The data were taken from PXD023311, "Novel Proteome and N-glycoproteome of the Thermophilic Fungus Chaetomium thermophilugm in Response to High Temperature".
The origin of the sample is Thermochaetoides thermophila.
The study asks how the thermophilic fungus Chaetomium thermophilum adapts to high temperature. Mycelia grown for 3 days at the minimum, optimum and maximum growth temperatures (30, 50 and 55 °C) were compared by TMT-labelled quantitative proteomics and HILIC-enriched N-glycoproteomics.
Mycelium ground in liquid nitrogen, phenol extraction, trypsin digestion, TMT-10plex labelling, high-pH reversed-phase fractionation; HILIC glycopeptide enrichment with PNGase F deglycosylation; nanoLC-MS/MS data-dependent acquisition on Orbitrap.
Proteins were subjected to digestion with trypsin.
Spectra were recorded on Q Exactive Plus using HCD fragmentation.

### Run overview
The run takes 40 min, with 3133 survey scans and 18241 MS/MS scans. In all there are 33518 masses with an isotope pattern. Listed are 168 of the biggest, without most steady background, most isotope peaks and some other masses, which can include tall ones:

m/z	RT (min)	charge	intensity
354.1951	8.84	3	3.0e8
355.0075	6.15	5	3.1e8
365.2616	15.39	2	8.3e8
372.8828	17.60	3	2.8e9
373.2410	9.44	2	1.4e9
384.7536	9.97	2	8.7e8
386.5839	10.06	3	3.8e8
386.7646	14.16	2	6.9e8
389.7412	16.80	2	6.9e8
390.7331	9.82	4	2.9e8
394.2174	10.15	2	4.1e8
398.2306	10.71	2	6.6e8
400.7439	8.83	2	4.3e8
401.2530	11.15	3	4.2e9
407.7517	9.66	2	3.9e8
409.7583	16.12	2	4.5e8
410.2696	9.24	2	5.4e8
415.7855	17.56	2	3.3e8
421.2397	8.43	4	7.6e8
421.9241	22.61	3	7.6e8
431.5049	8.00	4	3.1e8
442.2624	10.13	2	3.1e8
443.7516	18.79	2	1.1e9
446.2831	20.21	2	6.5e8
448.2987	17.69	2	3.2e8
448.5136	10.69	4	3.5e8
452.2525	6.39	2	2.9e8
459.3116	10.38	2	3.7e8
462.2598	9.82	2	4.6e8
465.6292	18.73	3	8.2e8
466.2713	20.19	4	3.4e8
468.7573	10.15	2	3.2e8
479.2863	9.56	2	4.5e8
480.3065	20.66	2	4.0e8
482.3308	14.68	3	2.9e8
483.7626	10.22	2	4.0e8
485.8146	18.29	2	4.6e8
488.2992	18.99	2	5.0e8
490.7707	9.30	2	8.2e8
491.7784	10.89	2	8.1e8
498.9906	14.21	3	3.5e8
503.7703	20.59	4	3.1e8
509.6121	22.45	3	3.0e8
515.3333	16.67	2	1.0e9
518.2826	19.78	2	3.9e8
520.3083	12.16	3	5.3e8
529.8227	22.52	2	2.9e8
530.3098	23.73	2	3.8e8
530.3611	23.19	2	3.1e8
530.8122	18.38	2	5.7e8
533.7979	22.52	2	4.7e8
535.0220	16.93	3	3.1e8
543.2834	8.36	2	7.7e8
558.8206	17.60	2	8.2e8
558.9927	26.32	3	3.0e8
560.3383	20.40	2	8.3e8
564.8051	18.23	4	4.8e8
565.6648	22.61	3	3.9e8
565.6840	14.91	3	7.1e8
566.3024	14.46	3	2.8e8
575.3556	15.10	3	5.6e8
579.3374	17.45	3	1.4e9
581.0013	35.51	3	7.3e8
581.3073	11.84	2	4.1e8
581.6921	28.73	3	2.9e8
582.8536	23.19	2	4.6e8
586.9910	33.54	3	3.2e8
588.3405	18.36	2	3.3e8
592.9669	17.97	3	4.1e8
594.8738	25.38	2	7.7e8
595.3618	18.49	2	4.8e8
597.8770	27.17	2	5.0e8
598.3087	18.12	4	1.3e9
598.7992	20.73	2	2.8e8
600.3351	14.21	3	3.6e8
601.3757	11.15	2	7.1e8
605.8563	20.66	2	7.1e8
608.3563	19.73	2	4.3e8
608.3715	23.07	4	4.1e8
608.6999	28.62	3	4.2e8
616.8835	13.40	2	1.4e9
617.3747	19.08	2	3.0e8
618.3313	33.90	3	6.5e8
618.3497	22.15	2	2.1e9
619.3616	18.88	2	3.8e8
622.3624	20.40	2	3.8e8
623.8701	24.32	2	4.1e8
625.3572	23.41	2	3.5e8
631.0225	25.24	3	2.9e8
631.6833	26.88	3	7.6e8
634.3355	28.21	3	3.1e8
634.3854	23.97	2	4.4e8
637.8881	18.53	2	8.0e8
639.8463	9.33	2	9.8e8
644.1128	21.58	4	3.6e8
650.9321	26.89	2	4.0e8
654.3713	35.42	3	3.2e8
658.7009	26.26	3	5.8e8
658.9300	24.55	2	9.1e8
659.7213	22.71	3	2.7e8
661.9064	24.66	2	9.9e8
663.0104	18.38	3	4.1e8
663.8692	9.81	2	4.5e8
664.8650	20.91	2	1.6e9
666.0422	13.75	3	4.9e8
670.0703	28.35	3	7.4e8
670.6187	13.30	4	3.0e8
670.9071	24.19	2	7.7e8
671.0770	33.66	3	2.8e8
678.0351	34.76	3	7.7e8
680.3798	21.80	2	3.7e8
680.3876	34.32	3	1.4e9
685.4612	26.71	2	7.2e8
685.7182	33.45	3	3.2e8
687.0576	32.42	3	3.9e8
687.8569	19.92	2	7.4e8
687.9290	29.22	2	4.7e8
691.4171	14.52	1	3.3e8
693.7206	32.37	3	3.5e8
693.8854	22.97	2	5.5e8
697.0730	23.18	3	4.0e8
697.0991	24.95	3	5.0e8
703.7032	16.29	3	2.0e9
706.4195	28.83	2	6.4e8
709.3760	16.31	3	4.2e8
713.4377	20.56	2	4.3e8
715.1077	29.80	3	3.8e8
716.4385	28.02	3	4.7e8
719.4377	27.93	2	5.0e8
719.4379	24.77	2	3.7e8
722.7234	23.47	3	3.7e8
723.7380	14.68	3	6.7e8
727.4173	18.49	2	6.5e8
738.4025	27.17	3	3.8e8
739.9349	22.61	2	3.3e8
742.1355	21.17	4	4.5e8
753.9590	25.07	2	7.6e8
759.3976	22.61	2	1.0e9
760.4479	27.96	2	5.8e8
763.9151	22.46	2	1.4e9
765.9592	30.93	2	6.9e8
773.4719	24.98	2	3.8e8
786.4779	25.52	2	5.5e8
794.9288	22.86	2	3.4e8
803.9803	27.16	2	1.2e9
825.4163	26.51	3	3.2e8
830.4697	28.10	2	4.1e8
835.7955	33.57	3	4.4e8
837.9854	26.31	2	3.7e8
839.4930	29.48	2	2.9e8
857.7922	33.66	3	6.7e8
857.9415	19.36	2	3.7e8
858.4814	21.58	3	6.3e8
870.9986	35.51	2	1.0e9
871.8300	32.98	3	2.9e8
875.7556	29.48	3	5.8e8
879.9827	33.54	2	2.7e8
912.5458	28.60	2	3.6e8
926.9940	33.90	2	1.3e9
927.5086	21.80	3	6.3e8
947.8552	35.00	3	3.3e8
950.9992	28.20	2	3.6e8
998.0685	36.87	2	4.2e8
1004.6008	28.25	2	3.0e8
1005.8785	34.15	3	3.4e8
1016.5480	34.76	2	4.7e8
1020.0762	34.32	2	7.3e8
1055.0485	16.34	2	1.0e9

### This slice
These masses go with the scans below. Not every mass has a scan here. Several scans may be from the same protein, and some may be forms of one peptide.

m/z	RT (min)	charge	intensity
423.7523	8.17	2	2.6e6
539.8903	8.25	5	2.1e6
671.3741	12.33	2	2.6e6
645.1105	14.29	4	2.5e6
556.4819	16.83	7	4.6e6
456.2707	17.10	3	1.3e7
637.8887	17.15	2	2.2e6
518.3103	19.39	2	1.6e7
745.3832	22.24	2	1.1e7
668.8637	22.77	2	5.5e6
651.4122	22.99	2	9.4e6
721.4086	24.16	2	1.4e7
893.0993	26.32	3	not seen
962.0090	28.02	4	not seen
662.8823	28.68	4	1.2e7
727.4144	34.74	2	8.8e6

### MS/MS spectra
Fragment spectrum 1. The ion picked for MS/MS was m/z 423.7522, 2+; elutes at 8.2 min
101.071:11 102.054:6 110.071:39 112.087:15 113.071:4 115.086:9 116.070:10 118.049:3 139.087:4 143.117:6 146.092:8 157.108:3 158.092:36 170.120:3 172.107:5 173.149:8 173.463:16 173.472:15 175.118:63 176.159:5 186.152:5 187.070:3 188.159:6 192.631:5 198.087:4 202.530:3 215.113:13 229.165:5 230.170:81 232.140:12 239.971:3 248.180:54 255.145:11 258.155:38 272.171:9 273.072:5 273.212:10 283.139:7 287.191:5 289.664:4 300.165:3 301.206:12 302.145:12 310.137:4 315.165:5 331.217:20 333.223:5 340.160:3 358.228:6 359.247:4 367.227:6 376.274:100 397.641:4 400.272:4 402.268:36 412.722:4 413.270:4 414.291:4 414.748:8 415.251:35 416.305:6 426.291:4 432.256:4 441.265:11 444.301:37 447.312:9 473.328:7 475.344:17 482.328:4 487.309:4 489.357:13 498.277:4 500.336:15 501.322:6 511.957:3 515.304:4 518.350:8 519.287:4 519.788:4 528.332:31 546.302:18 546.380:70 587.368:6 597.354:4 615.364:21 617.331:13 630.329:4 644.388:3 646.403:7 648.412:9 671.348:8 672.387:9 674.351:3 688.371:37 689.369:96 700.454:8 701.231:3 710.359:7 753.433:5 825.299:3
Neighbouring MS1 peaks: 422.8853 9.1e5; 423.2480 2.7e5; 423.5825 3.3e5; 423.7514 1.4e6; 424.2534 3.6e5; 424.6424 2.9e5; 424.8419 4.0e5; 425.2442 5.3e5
Suggested sequence: [+229.1629]-AGGLSGR
Match probability: 99%
Protein: Uncharacterized protein (CTHT_0025280, G0S5X6, Chaetomium thermophilum)
Peaks accounted for: imm. R-NH3 = 112.087, y1-H2O = 157.108, y1-NH3 = 158.092, y1 = 175.118, y2-NH3 = 215.113, tag ion = 230.170, y2 = 232.140, a1 = 273.212, b1 = 301.206, y3-NH3 = 302.145, internal-GGLS = 315.165, b2 = 358.228, precursor-H2O^2 = 414.748, b3 = 415.251, y4 = 432.256, a4 = 500.336, b4 = 528.332, y6 = 546.302, a5 = 587.368, b5-H2O = 597.354, b5 = 615.364, a6 = 644.388, b6 = 672.387

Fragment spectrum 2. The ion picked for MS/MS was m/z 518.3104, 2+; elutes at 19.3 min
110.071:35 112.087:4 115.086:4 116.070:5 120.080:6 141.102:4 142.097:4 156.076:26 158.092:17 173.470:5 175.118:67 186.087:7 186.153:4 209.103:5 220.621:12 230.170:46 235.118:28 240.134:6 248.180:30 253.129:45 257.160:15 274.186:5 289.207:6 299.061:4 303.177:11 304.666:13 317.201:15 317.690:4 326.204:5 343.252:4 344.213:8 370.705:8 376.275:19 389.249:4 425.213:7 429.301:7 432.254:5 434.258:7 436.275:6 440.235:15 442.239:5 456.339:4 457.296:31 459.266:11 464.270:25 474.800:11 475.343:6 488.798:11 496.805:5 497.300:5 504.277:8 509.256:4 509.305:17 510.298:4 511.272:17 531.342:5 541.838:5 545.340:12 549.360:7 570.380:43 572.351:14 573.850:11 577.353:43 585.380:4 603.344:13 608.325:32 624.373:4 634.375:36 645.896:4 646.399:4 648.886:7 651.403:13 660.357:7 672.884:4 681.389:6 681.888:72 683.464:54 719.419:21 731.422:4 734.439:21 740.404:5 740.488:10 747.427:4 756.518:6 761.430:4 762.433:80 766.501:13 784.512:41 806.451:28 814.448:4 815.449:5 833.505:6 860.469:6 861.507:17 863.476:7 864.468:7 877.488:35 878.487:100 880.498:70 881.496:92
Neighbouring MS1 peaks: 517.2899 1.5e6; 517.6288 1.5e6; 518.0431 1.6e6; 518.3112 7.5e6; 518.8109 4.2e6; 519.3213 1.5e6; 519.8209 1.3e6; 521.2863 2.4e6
Suggested sequence: [+229.1629]-SFLGQVR
Match probability: 99%
Protein: ABC transporter domain-containing protein (CTHT_0043490, G0S8U8, Chaetomium thermophilum)
Peaks accounted for: imm. R-NH3 = 112.087, imm. F = 120.080, y1-NH3 = 158.092, y1 = 175.118, tag ion = 230.170, y2-NH3 = 257.160, y2 = 274.186, a1 = 289.207, b1 = 317.201, a2 = 436.275, y4-NH3 = 442.239, y4 = 459.266, b2 = 464.270, precursor-H2O^2 = 509.305, a3 = 549.360, y5 = 572.351, b3 = 577.353, b4 = 634.375, y6 = 719.419, a5 = 734.439, b5 = 762.433, a6 = 833.505, b6 = 861.507

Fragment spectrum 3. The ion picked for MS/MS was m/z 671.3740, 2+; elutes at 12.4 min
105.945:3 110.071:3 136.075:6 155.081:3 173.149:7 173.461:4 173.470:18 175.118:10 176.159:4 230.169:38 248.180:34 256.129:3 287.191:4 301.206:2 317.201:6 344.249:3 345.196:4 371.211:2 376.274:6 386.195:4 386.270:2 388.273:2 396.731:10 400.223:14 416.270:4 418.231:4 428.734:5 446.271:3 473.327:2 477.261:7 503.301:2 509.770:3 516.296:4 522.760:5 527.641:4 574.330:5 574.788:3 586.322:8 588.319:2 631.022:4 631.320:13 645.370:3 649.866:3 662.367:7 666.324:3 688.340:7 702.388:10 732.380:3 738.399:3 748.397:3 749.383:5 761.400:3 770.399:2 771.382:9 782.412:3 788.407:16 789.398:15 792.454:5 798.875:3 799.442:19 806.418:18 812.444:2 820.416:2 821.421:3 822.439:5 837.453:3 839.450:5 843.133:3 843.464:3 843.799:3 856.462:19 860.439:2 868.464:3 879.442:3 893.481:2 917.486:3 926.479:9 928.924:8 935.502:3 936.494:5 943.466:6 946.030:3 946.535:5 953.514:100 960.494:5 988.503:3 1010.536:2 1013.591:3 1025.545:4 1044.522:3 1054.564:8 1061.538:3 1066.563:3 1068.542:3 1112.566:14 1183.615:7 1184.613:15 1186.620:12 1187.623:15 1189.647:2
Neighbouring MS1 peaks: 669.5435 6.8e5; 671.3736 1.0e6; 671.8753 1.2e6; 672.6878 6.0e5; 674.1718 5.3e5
Suggested sequence: [+229.1629]-SVSTGSMSK[+229.1629]
Match probability: 90%
Protein: Aminotransferase-like protein (CTHT_0055130, G0SBX4, Chaetomium thermophilum)
Peaks accounted for: tag ion = 230.169, b1 = 317.201, y1 = 376.274, a2 = 388.273, b2 = 416.270, b3 = 503.301, precursor-H2O^2 = 662.367, y5 = 738.399, b6 = 748.397, y6 = 839.450, b7 = 879.442, y7 = 926.479, y8 = 1025.545

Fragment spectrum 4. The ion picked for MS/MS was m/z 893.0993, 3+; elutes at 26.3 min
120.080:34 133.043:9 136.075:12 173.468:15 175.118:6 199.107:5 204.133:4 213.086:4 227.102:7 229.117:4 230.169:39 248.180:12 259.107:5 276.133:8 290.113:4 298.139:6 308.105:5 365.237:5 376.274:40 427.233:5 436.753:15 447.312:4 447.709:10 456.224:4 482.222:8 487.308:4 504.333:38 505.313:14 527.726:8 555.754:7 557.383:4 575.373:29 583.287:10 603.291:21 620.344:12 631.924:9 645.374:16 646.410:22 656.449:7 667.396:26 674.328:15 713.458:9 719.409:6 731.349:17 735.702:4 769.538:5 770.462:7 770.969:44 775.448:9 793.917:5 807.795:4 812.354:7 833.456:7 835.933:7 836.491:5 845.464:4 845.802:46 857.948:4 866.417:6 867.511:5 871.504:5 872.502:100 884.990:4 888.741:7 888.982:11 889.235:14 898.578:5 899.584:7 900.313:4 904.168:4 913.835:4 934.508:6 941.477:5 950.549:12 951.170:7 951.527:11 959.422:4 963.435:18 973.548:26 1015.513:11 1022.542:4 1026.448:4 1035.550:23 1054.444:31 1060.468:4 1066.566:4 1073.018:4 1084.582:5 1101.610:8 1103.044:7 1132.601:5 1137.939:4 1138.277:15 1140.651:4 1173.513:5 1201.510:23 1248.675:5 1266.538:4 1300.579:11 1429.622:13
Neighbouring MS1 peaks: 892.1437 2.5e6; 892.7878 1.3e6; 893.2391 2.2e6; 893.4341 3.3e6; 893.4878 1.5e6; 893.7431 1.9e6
Suggested sequence: [+229.1629]-N[+0.9840]SGNAGYC[+57.0215]FVEFQTPEAAQK[+229.1629]
Match probability: 65%
Competing matches: [+229.1629]-NSGN[+0.9840]AGYC[+57.0215]FVEFQTPEAAQK[+229.1629] [35%]
Protein: RRM domain-containing protein (CTHT_0055850, G0SC42, Chaetomium thermophilum)
Peaks accounted for under the best match: imm. F = 120.080, imm. C(cam) = 133.043, imm. Y = 136.075, internal-TP = 199.107, internal-PE = 227.102, internal-VE = 229.117, tag ion = 230.169, internal-FQ = 276.133, internal-PEA = 298.139, internal-C[+57.0215]F = 308.105, y1 = 376.274, y6^2 = 436.753, y2-NH3 = 487.308, y2 = 504.333, y3 = 575.373, b4 = 603.291, y4 = 646.410, b5 = 674.328, b6 = 731.349, y5 = 775.448, y6 = 872.502, y7 = 973.548, a8 = 1026.448, b8 = 1054.444, y8-NH3 = 1084.582, y8 = 1101.610, a9 = 1173.513, b9 = 1201.510, y9 = 1248.675, b10 = 1300.579, b11 = 1429.622

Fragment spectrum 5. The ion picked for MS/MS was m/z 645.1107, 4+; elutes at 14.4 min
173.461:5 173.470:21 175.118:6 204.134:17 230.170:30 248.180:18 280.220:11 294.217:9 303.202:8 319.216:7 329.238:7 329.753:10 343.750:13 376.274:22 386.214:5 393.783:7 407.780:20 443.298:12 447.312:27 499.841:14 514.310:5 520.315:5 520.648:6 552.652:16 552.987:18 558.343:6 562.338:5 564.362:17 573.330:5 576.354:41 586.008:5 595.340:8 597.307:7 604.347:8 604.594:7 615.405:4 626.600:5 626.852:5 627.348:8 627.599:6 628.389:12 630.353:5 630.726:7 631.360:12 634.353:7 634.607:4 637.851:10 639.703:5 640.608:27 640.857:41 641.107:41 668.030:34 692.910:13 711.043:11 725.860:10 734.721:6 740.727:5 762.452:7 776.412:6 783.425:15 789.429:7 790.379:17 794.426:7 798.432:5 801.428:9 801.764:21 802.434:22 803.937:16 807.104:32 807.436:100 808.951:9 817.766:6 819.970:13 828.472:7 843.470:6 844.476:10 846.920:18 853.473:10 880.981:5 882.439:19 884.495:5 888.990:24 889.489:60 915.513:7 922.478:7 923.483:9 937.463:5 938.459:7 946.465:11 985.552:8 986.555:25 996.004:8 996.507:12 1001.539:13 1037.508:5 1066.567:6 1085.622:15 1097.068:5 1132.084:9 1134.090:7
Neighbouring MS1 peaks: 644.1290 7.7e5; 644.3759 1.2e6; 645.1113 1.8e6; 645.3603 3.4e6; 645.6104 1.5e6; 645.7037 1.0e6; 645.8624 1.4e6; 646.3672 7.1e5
Suggested sequence: [+229.1629]-K[+229.1629]VQALEQERDQW[+31.9898]EAK[+229.1629]
Match probability: 90%
Protein: Putative tropomyosin protein (CTHT_0027890, G0S7E8, Chaetomium thermophilum)
Peaks accounted for: tag ion = 230.170, b1^2 = 294.217, b2^2 = 343.750, y1 = 376.274, b3^2 = 407.780, b4^2 = 443.298, y2 = 447.312, b5^2 = 499.841, b9^3 = 514.310, b10^3 = 552.652, b10^3+i = 552.987, y3-H2O = 558.343, b6^2 = 564.362, y3 = 576.354, b11^3 = 595.340, y7^2 = 597.307, b7^2 = 628.389, precursor-H2O^4 = 640.608, precursor-NH3^4 = 640.857, precursor-NH3^4+i = 641.107, b12^3 = 668.030, b8^2 = 692.910, b13^3 = 711.043, y9^2 = 725.860, b14^3 = 734.721, b9-NH3^2 = 762.452, y4-H2O = 776.412, y10^2 = 790.379, y4 = 794.426, b10^2 = 828.472, y11^2 = 846.920, y12^2 = 882.439, y5 = 922.478, y13-H2O^2 = 937.463, y13^2 = 946.465, y14^2 = 996.004, y14^2+i = 996.507, b12^2 = 1001.539, y6 = 1037.508

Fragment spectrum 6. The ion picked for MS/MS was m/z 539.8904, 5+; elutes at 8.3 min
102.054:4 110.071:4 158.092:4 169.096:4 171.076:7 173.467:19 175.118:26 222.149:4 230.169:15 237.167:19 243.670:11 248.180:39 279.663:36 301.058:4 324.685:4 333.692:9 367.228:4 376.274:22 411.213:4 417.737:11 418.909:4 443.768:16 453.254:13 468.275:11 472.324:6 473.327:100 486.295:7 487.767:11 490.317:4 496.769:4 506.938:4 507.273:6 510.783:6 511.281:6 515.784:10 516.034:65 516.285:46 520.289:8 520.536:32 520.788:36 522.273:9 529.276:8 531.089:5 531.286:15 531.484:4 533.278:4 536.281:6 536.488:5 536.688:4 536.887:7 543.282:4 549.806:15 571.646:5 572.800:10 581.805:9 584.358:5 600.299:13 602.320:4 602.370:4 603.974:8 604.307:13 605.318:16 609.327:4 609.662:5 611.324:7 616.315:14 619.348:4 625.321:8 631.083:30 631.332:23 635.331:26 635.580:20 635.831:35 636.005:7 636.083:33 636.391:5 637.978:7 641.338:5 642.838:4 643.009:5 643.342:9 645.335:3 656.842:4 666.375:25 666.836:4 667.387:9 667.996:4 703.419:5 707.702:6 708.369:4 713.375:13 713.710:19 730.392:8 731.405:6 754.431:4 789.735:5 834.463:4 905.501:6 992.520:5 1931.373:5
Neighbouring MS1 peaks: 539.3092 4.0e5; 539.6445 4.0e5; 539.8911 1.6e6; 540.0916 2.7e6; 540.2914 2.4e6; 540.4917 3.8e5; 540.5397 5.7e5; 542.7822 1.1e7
Suggested sequence: [+229.1629]-GRDPNTNTNLERPDK[+229.1629]PAADR
Match probability: 90%
Protein: NAD-independent histone deacetylase-like protein (CTHT_0024130, G0S5A6, Chaetomium thermophilum)
Peaks accounted for: imm. E = 102.054, y1-NH3 = 158.092, y1 = 175.118, b2^2 = 222.149, tag ion = 230.169, b3^2 = 279.663, y9^3 = 418.909, y6^2 = 443.768, y5 = 529.276, b12^3 = 533.278, precursor-NH3^5 = 536.488, precursor-NH3^5+i = 536.688, precursor-NH3^5+2i = 536.887, b8^2 = 543.282, y8^2 = 549.806, b9^2 = 600.299, b14^3 = 603.974, b14^3+i = 604.307, y14^3 = 609.327, y14^3+i = 609.662, y9-NH3^2 = 619.348, y15^3 = 643.009, y15^3+i = 643.342, b10^2 = 656.842, y17^3 = 713.375, y17^3+i = 713.710

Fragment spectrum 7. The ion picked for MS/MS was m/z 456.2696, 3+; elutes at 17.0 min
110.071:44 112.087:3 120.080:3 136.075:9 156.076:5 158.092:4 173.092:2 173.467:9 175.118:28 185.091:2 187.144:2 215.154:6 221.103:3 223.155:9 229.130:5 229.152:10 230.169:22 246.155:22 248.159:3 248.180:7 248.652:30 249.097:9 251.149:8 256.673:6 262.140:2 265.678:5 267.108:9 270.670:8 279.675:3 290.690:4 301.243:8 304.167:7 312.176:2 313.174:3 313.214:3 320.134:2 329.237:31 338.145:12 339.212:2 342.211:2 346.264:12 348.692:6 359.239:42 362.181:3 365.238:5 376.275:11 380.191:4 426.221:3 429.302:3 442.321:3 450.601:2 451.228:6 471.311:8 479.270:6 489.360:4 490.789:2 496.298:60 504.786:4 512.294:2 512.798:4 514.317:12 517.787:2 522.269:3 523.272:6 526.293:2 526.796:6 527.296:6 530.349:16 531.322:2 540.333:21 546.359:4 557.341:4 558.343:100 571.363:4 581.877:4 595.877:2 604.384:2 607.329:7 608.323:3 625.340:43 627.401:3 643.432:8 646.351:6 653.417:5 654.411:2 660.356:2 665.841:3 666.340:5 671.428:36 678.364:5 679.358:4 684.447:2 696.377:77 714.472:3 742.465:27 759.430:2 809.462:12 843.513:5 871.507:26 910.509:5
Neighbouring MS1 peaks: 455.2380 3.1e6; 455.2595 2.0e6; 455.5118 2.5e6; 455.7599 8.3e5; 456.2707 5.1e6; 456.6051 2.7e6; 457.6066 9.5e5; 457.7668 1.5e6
Suggested sequence: [+229.1629]-VQTLAEHIAR
Match probability: 99%
Protein: Uncharacterized protein (CTHT_0048620, G0SB23, Chaetomium thermophilum)
Peaks accounted for: imm. H = 110.071, imm. R-NH3 = 112.087, y1-NH3 = 158.092, y1 = 175.118, internal-HI-CO = 223.155, y2-NH3 = 229.130, tag ion = 230.169, y2 = 246.155, y4^2 = 248.652, internal-EH-H2O = 249.097, internal-HI = 251.149, internal-EH = 267.108, a1 = 301.243, y5-H2O^2 = 304.167, y5^2 = 313.174, internal-AEH-H2O = 320.134, b1 = 329.237, internal-AEH = 338.145, y3-NH3 = 342.211, y6^2 = 348.692, y3 = 359.239, internal-EHI-H2O = 362.181, internal-EHI = 380.191, a2 = 429.302, internal-LAEH = 451.228, y4-NH3 = 479.270, y4 = 496.298, b7^2 = 504.786, a3 = 530.349, b3-H2O = 540.333, b3 = 558.343, y5-H2O = 607.329, y5 = 625.340, a4 = 643.432, b4-H2O = 653.417, b4 = 671.428, y6-H2O = 678.364, y6 = 696.377, a5 = 714.472, b5 = 742.465, y7 = 809.462, a6 = 843.513, b6 = 871.507, y8 = 910.509

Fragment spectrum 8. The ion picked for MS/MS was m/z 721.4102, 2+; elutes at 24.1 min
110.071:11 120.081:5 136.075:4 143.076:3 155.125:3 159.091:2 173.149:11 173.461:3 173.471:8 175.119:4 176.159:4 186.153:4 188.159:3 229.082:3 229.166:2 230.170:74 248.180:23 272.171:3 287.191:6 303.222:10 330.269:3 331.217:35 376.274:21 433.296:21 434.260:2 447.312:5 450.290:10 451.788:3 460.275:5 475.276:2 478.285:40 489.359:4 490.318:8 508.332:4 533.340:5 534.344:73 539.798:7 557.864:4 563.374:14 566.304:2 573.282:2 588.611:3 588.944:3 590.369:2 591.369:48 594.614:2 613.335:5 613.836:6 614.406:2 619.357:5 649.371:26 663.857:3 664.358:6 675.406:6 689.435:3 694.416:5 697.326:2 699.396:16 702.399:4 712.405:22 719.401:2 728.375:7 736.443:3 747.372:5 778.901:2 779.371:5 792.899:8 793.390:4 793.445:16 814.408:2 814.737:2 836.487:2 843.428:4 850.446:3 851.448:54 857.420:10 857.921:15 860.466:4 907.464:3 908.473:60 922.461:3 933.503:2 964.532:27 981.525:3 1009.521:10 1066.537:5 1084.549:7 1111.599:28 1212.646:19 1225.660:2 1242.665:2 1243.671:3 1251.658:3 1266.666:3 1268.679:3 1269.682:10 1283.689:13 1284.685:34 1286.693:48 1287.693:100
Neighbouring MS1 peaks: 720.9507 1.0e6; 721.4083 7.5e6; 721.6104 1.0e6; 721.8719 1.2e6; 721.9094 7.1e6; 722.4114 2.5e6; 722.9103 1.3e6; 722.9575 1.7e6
Suggested sequence: [+229.1629]-TFLMADTGK[+229.1629]
Match probability: 99%
Protein: asparaginase (CTHT_0061320, G0SFA1, Chaetomium thermophilum)
Peaks accounted for: imm. F = 120.081, tag ion = 230.170, a1 = 303.222, b1 = 331.217, y1 = 376.274, y2 = 433.296, a2 = 450.290, b2-H2O = 460.275, b2 = 478.285, y3 = 534.344, a3 = 563.374, b3 = 591.369, y4 = 649.371, y5-H2O = 702.399, precursor-H2O^2 = 712.405, b5 = 793.445, y6 = 851.448, b6 = 908.473, y7 = 964.532, a7 = 981.525, b7 = 1009.521, b8 = 1066.537, y8 = 1111.599

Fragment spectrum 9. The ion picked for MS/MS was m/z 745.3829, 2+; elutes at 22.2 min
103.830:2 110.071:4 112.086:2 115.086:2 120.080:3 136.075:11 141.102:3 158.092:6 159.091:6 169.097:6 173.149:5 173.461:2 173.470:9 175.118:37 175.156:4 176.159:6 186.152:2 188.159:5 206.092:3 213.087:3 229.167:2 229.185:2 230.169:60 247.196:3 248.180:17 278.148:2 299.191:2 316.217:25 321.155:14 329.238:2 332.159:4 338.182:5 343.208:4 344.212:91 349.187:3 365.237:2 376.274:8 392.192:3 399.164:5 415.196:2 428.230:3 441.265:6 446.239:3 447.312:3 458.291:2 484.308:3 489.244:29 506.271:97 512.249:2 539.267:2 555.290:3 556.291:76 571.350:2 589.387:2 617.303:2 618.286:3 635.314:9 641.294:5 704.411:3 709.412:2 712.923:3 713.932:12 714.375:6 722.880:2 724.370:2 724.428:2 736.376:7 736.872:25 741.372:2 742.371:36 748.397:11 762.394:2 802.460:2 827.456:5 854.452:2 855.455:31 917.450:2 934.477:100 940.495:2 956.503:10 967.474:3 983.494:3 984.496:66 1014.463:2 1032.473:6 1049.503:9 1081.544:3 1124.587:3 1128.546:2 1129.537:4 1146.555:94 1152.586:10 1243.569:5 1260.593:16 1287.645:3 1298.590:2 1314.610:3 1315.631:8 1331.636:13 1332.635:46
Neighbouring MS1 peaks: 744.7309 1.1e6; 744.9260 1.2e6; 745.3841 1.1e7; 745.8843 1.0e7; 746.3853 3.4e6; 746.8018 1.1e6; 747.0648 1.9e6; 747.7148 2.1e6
Suggested sequence: [+229.1629]-NPDWIEPAYR
Match probability: 99%
Protein: Probable methionine--tRNA ligase, mitochondrial (CTHT_0061510, G0SFC0, Chaetomium thermophilum)
Peaks accounted for: imm. R-NH3 = 112.086, imm. Y = 136.075, internal-PA-CO = 141.102, y1-NH3 = 158.092, imm. W = 159.091, internal-PA = 169.097, y1 = 175.118, internal-PD = 213.087, tag ion = 230.169, a1 = 316.217, y2-NH3 = 321.155, internal-PAY = 332.159, y2 = 338.182, b1 = 344.212, y3-NH3 = 392.192, internal-PDW = 399.164, internal-DWI = 415.196, b2 = 441.265, y4-NH3 = 489.244, y4 = 506.271, internal-PDWI = 512.249, b3-NH3 = 539.267, b3 = 556.291, y5-H2O = 617.303, y5-NH3 = 618.286, y5 = 635.314, internal-PDWIE = 641.294, a4 = 714.375, precursor-H2O^2 = 736.376, precursor-NH3^2 = 736.872, b4 = 742.371, y6 = 748.397, a5 = 827.456, b5 = 855.455, y7-NH3 = 917.450, y7 = 934.477, a6 = 956.503, b6-NH3 = 967.474, b6 = 984.496, y8-NH3 = 1032.473, y8 = 1049.503, b7 = 1081.544, a8 = 1124.587, y9-H2O = 1128.546, y9-NH3 = 1129.537, y9 = 1146.555, b8 = 1152.586

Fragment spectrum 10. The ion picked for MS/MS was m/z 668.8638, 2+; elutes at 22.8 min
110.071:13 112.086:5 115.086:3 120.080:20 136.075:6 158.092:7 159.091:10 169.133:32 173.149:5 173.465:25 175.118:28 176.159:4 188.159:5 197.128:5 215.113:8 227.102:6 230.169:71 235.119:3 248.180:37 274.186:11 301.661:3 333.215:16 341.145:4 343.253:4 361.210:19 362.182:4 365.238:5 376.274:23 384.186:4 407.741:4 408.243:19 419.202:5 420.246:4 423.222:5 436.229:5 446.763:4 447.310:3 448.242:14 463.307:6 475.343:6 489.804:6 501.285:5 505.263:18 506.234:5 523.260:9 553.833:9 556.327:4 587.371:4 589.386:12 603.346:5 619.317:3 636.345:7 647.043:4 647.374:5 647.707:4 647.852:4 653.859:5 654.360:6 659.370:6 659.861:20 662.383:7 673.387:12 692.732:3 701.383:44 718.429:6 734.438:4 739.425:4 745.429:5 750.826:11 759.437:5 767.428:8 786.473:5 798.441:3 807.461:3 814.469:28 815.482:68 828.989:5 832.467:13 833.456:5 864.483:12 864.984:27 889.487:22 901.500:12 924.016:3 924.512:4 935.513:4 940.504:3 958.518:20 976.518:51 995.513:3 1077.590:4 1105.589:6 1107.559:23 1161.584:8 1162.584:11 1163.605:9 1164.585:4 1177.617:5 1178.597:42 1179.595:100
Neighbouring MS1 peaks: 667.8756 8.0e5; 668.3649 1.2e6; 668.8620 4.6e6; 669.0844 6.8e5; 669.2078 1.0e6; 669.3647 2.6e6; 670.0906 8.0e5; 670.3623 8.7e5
Suggested sequence: [+229.1629]-MSGPVISGFGR
Match probability: 99%
Protein: Riboflavin kinase (CTHT_0041380, G0SA87, Chaetomium thermophilum)
Peaks accounted for: imm. R-NH3 = 112.086, imm. F = 120.080, y1-NH3 = 158.092, y1 = 175.118, y2-NH3 = 215.113, tag ion = 230.169, a1 = 333.215, b1 = 361.210, y3-NH3 = 362.182, y4-NH3 = 419.202, a2 = 420.246, y4 = 436.229, b2 = 448.242, b3 = 505.263, y5-NH3 = 506.234, y5 = 523.260, y6-NH3 = 619.317, y6 = 636.345, precursor-H2O^2 = 659.861, a5 = 673.387, b5 = 701.383, a6 = 786.473, b6 = 814.469, y8 = 832.467, y9 = 889.487, b7 = 901.500, b8-H2O = 940.504, b8 = 958.518, y10 = 976.518, a9 = 1077.590, b9 = 1105.589

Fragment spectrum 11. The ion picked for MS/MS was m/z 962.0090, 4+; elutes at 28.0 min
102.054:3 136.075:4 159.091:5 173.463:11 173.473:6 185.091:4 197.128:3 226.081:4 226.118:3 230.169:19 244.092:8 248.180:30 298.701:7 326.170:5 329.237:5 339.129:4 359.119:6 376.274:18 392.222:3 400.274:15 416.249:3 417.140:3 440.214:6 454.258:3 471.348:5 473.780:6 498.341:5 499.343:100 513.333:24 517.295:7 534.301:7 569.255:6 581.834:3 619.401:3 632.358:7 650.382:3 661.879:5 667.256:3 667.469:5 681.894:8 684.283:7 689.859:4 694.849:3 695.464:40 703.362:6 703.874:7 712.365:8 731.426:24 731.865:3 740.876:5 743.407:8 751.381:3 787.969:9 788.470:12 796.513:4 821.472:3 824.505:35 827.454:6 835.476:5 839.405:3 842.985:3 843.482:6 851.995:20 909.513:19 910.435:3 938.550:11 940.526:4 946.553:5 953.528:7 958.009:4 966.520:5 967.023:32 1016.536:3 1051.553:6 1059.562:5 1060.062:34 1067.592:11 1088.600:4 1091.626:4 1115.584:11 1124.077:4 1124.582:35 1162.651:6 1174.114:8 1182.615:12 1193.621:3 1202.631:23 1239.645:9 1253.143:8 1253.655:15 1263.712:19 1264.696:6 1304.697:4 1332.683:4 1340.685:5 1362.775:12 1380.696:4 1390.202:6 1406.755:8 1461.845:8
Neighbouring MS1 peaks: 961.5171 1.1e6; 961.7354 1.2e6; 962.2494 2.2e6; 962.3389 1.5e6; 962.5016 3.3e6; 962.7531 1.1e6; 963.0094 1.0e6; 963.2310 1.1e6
Suggested sequence: no reliable match

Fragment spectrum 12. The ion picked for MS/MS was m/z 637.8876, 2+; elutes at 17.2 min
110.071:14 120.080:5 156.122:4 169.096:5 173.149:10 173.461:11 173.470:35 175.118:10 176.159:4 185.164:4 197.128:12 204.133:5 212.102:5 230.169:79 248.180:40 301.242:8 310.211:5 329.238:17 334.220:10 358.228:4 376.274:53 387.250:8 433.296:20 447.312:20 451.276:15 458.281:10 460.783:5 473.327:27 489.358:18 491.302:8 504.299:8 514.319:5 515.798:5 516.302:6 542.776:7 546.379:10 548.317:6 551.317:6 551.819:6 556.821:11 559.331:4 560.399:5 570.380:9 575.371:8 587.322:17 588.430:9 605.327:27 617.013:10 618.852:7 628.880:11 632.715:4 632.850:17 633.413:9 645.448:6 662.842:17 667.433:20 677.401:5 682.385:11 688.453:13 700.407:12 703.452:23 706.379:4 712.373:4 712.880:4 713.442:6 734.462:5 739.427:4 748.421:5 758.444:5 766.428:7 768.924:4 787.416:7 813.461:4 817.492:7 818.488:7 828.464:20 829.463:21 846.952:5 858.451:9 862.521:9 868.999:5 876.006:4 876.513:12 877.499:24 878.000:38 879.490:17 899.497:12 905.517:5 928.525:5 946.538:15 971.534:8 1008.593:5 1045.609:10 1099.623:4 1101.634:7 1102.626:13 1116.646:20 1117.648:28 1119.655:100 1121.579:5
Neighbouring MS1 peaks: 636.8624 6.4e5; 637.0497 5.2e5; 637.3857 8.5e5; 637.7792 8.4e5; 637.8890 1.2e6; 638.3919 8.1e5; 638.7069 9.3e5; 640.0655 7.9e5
Suggested sequence: [+229.1629]-VEELQAK[+229.1629]
Match probability: 98%
Protein: Putative tropomyosin protein (CTHT_0027890, G0S7E8, Chaetomium thermophilum)
Peaks accounted for: tag ion = 230.169, a1 = 301.242, b1 = 329.238, y1 = 376.274, y2 = 447.312, b2 = 458.281, a3 = 559.331, y3 = 575.371, b3 = 587.322, precursor-H2O^2 = 628.880, y4 = 688.453, b4 = 700.407, y5 = 817.492, y5+i = 818.488, b5 = 828.464, b5+i = 829.463, b6 = 899.497, y6-H2O = 928.525, y6 = 946.538

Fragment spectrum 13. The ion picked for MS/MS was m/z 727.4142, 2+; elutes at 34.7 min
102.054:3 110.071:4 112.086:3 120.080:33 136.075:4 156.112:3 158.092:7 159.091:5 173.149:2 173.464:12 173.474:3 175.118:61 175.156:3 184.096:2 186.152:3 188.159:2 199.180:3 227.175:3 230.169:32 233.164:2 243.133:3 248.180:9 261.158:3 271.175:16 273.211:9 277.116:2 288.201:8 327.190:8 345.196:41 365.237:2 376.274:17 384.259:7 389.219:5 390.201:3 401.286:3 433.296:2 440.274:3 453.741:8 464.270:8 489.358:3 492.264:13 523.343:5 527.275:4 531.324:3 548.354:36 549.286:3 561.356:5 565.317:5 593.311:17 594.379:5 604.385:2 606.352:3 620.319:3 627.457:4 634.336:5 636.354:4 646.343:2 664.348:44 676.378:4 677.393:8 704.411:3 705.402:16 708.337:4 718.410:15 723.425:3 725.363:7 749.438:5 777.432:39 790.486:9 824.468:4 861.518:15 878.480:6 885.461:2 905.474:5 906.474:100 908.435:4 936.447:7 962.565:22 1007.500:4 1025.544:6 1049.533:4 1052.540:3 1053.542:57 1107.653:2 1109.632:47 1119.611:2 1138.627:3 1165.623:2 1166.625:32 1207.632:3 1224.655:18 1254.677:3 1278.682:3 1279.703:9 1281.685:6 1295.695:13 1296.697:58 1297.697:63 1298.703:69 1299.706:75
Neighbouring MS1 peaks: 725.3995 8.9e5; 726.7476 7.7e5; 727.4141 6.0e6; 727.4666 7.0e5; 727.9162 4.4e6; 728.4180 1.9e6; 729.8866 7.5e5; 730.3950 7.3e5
Suggested sequence: [+229.1629]-DFTAIEFLIR
Match probability: 99%
Protein: Complex 1 LYR protein domain-containing protein (CTHT_0057320, G0SCI2, Chaetomium thermophilum)
Peaks accounted for: imm. E = 102.054, imm. R-NH3 = 112.086, imm. F = 120.080, y1-NH3 = 158.092, y1 = 175.118, internal-LI-CO = 199.180, internal-LI = 227.175, tag ion = 230.169, internal-FL-CO = 233.164, internal-IE = 243.133, internal-FL = 261.158, y2-NH3 = 271.175, internal-EF = 277.116, y2 = 288.201, b1 = 345.196, y3-NH3 = 384.259, internal-IEF = 390.201, y3 = 401.286, a2 = 464.270, b2 = 492.264, y4-NH3 = 531.324, y4 = 548.354, a3 = 565.317, b3 = 593.311, a4 = 636.354, b4-H2O = 646.343, b4 = 664.348, y5 = 677.393, precursor-H2O^2 = 718.410, a5 = 749.438, b5 = 777.432, y6 = 790.486, y7 = 861.518, a6 = 878.480, b6 = 906.474, y8 = 962.565, a7 = 1025.544, b7 = 1053.542, y9 = 1109.632, a8 = 1138.627, b8 = 1166.625, b9 = 1279.703

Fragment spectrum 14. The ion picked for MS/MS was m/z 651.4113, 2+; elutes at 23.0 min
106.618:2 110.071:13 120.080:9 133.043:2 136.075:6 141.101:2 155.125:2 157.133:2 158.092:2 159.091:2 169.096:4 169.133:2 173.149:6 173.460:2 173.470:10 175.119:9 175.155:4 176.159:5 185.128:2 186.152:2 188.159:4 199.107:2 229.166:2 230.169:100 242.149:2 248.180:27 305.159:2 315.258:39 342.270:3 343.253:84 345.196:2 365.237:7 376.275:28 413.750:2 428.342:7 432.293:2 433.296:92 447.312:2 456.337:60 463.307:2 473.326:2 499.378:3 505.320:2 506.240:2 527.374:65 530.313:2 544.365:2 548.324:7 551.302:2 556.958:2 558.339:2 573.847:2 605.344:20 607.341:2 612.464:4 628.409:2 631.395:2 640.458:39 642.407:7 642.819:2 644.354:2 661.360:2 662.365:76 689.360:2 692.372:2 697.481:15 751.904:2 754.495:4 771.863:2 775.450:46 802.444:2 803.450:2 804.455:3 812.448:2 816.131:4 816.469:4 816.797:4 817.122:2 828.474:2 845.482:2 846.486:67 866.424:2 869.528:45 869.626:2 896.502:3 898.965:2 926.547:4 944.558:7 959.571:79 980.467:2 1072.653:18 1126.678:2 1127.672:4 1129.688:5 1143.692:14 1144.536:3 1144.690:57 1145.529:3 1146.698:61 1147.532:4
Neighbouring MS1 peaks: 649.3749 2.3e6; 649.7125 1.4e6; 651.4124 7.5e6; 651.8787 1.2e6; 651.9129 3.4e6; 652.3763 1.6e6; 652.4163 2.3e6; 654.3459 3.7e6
Suggested sequence: [+229.1629]-IIALGGDGK[+229.1629]
Match probability: 99%
Protein: Mitochondrial protein (CTHT_0016250, G0S276, Chaetomium thermophilum)
Peaks accounted for: internal-IA-CO = 157.133, internal-IA = 185.128, tag ion = 230.169, internal-ALG = 242.149, a1 = 315.258, b1 = 343.253, y1 = 376.275, a2 = 428.342, y2 = 433.296, b2 = 456.337, a3 = 499.378, b3 = 527.374, y3-H2O = 530.313, y3 = 548.324, y4 = 605.344, a4 = 612.464, b4 = 640.458, precursor-H2O^2 = 642.407, y5-H2O = 644.354, y5 = 662.365, b5 = 697.481, b6 = 754.495, y6 = 775.450, y7-H2O = 828.474, y7 = 846.486, b7 = 869.528, b8 = 926.547, y8 = 959.571

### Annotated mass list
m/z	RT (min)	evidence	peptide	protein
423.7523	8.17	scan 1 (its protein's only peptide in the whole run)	[+229.1629]-AGGLSGR	Uncharacterized protein (G0S5X6) (rests on one peptide)
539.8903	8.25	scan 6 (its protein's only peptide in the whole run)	[+229.1629]-GRDPNTNTNLERPDK[+229.1629]PAADR	NAD-independent histone deacetylase-like protein (G0S5A6) (rests on one peptide)
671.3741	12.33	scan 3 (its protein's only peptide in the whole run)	[+229.1629]-SVSTGSMSK[+229.1629]	Aminotransferase-like protein (G0SBX4) (rests on one peptide)
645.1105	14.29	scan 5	[+229.1629]-K[+229.1629]VQALEQERDQW[+31.9898]EAK[+229.1629]	Putative tropomyosin protein (G0S7E8)
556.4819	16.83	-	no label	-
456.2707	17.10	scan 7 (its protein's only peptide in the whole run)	[+229.1629]-VQTLAEHIAR	Uncharacterized protein (G0SB23) (rests on one peptide)
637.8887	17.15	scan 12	[+229.1629]-VEELQAK[+229.1629]	Putative tropomyosin protein (G0S7E8)
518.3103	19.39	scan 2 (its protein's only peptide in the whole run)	[+229.1629]-SFLGQVR	ABC transporter domain-containing protein (G0S8U8) (rests on one peptide)
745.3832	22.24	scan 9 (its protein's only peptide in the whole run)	[+229.1629]-NPDWIEPAYR	Probable methionine--tRNA ligase, mitochondrial (G0SFC0) (rests on one peptide)
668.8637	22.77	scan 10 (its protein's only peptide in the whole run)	[+229.1629]-MSGPVISGFGR	Riboflavin kinase (G0SA87) (rests on one peptide)
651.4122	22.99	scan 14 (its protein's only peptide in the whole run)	[+229.1629]-IIALGGDGK[+229.1629]	Mitochondrial protein (G0S276) (rests on one peptide)
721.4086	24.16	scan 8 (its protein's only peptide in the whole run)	[+229.1629]-TFLMADTGK[+229.1629]	asparaginase (G0SFA1) (rests on one peptide)
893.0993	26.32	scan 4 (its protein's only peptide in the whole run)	[+229.1629]-N[+0.9840]SGNAGYC[+57.0215]FVEFQTPEAAQK[+229.1629] (site uncertain)	RRM domain-containing protein (G0SC42) (rests on one peptide)
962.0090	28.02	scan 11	no label	-
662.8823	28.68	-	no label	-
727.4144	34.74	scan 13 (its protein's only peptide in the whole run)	[+229.1629]-DFTAIEFLIR	Complex 1 LYR protein domain-containing protein (G0SCI2) (rests on one peptide)

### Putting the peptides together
- Scans 5 and 12: 2 peptides of Putative tropomyosin protein (CTHT_0027890, G0S7E8, Chaetomium thermophilum). These scans cover residues 22-28 and 122-136 of its 161 residues.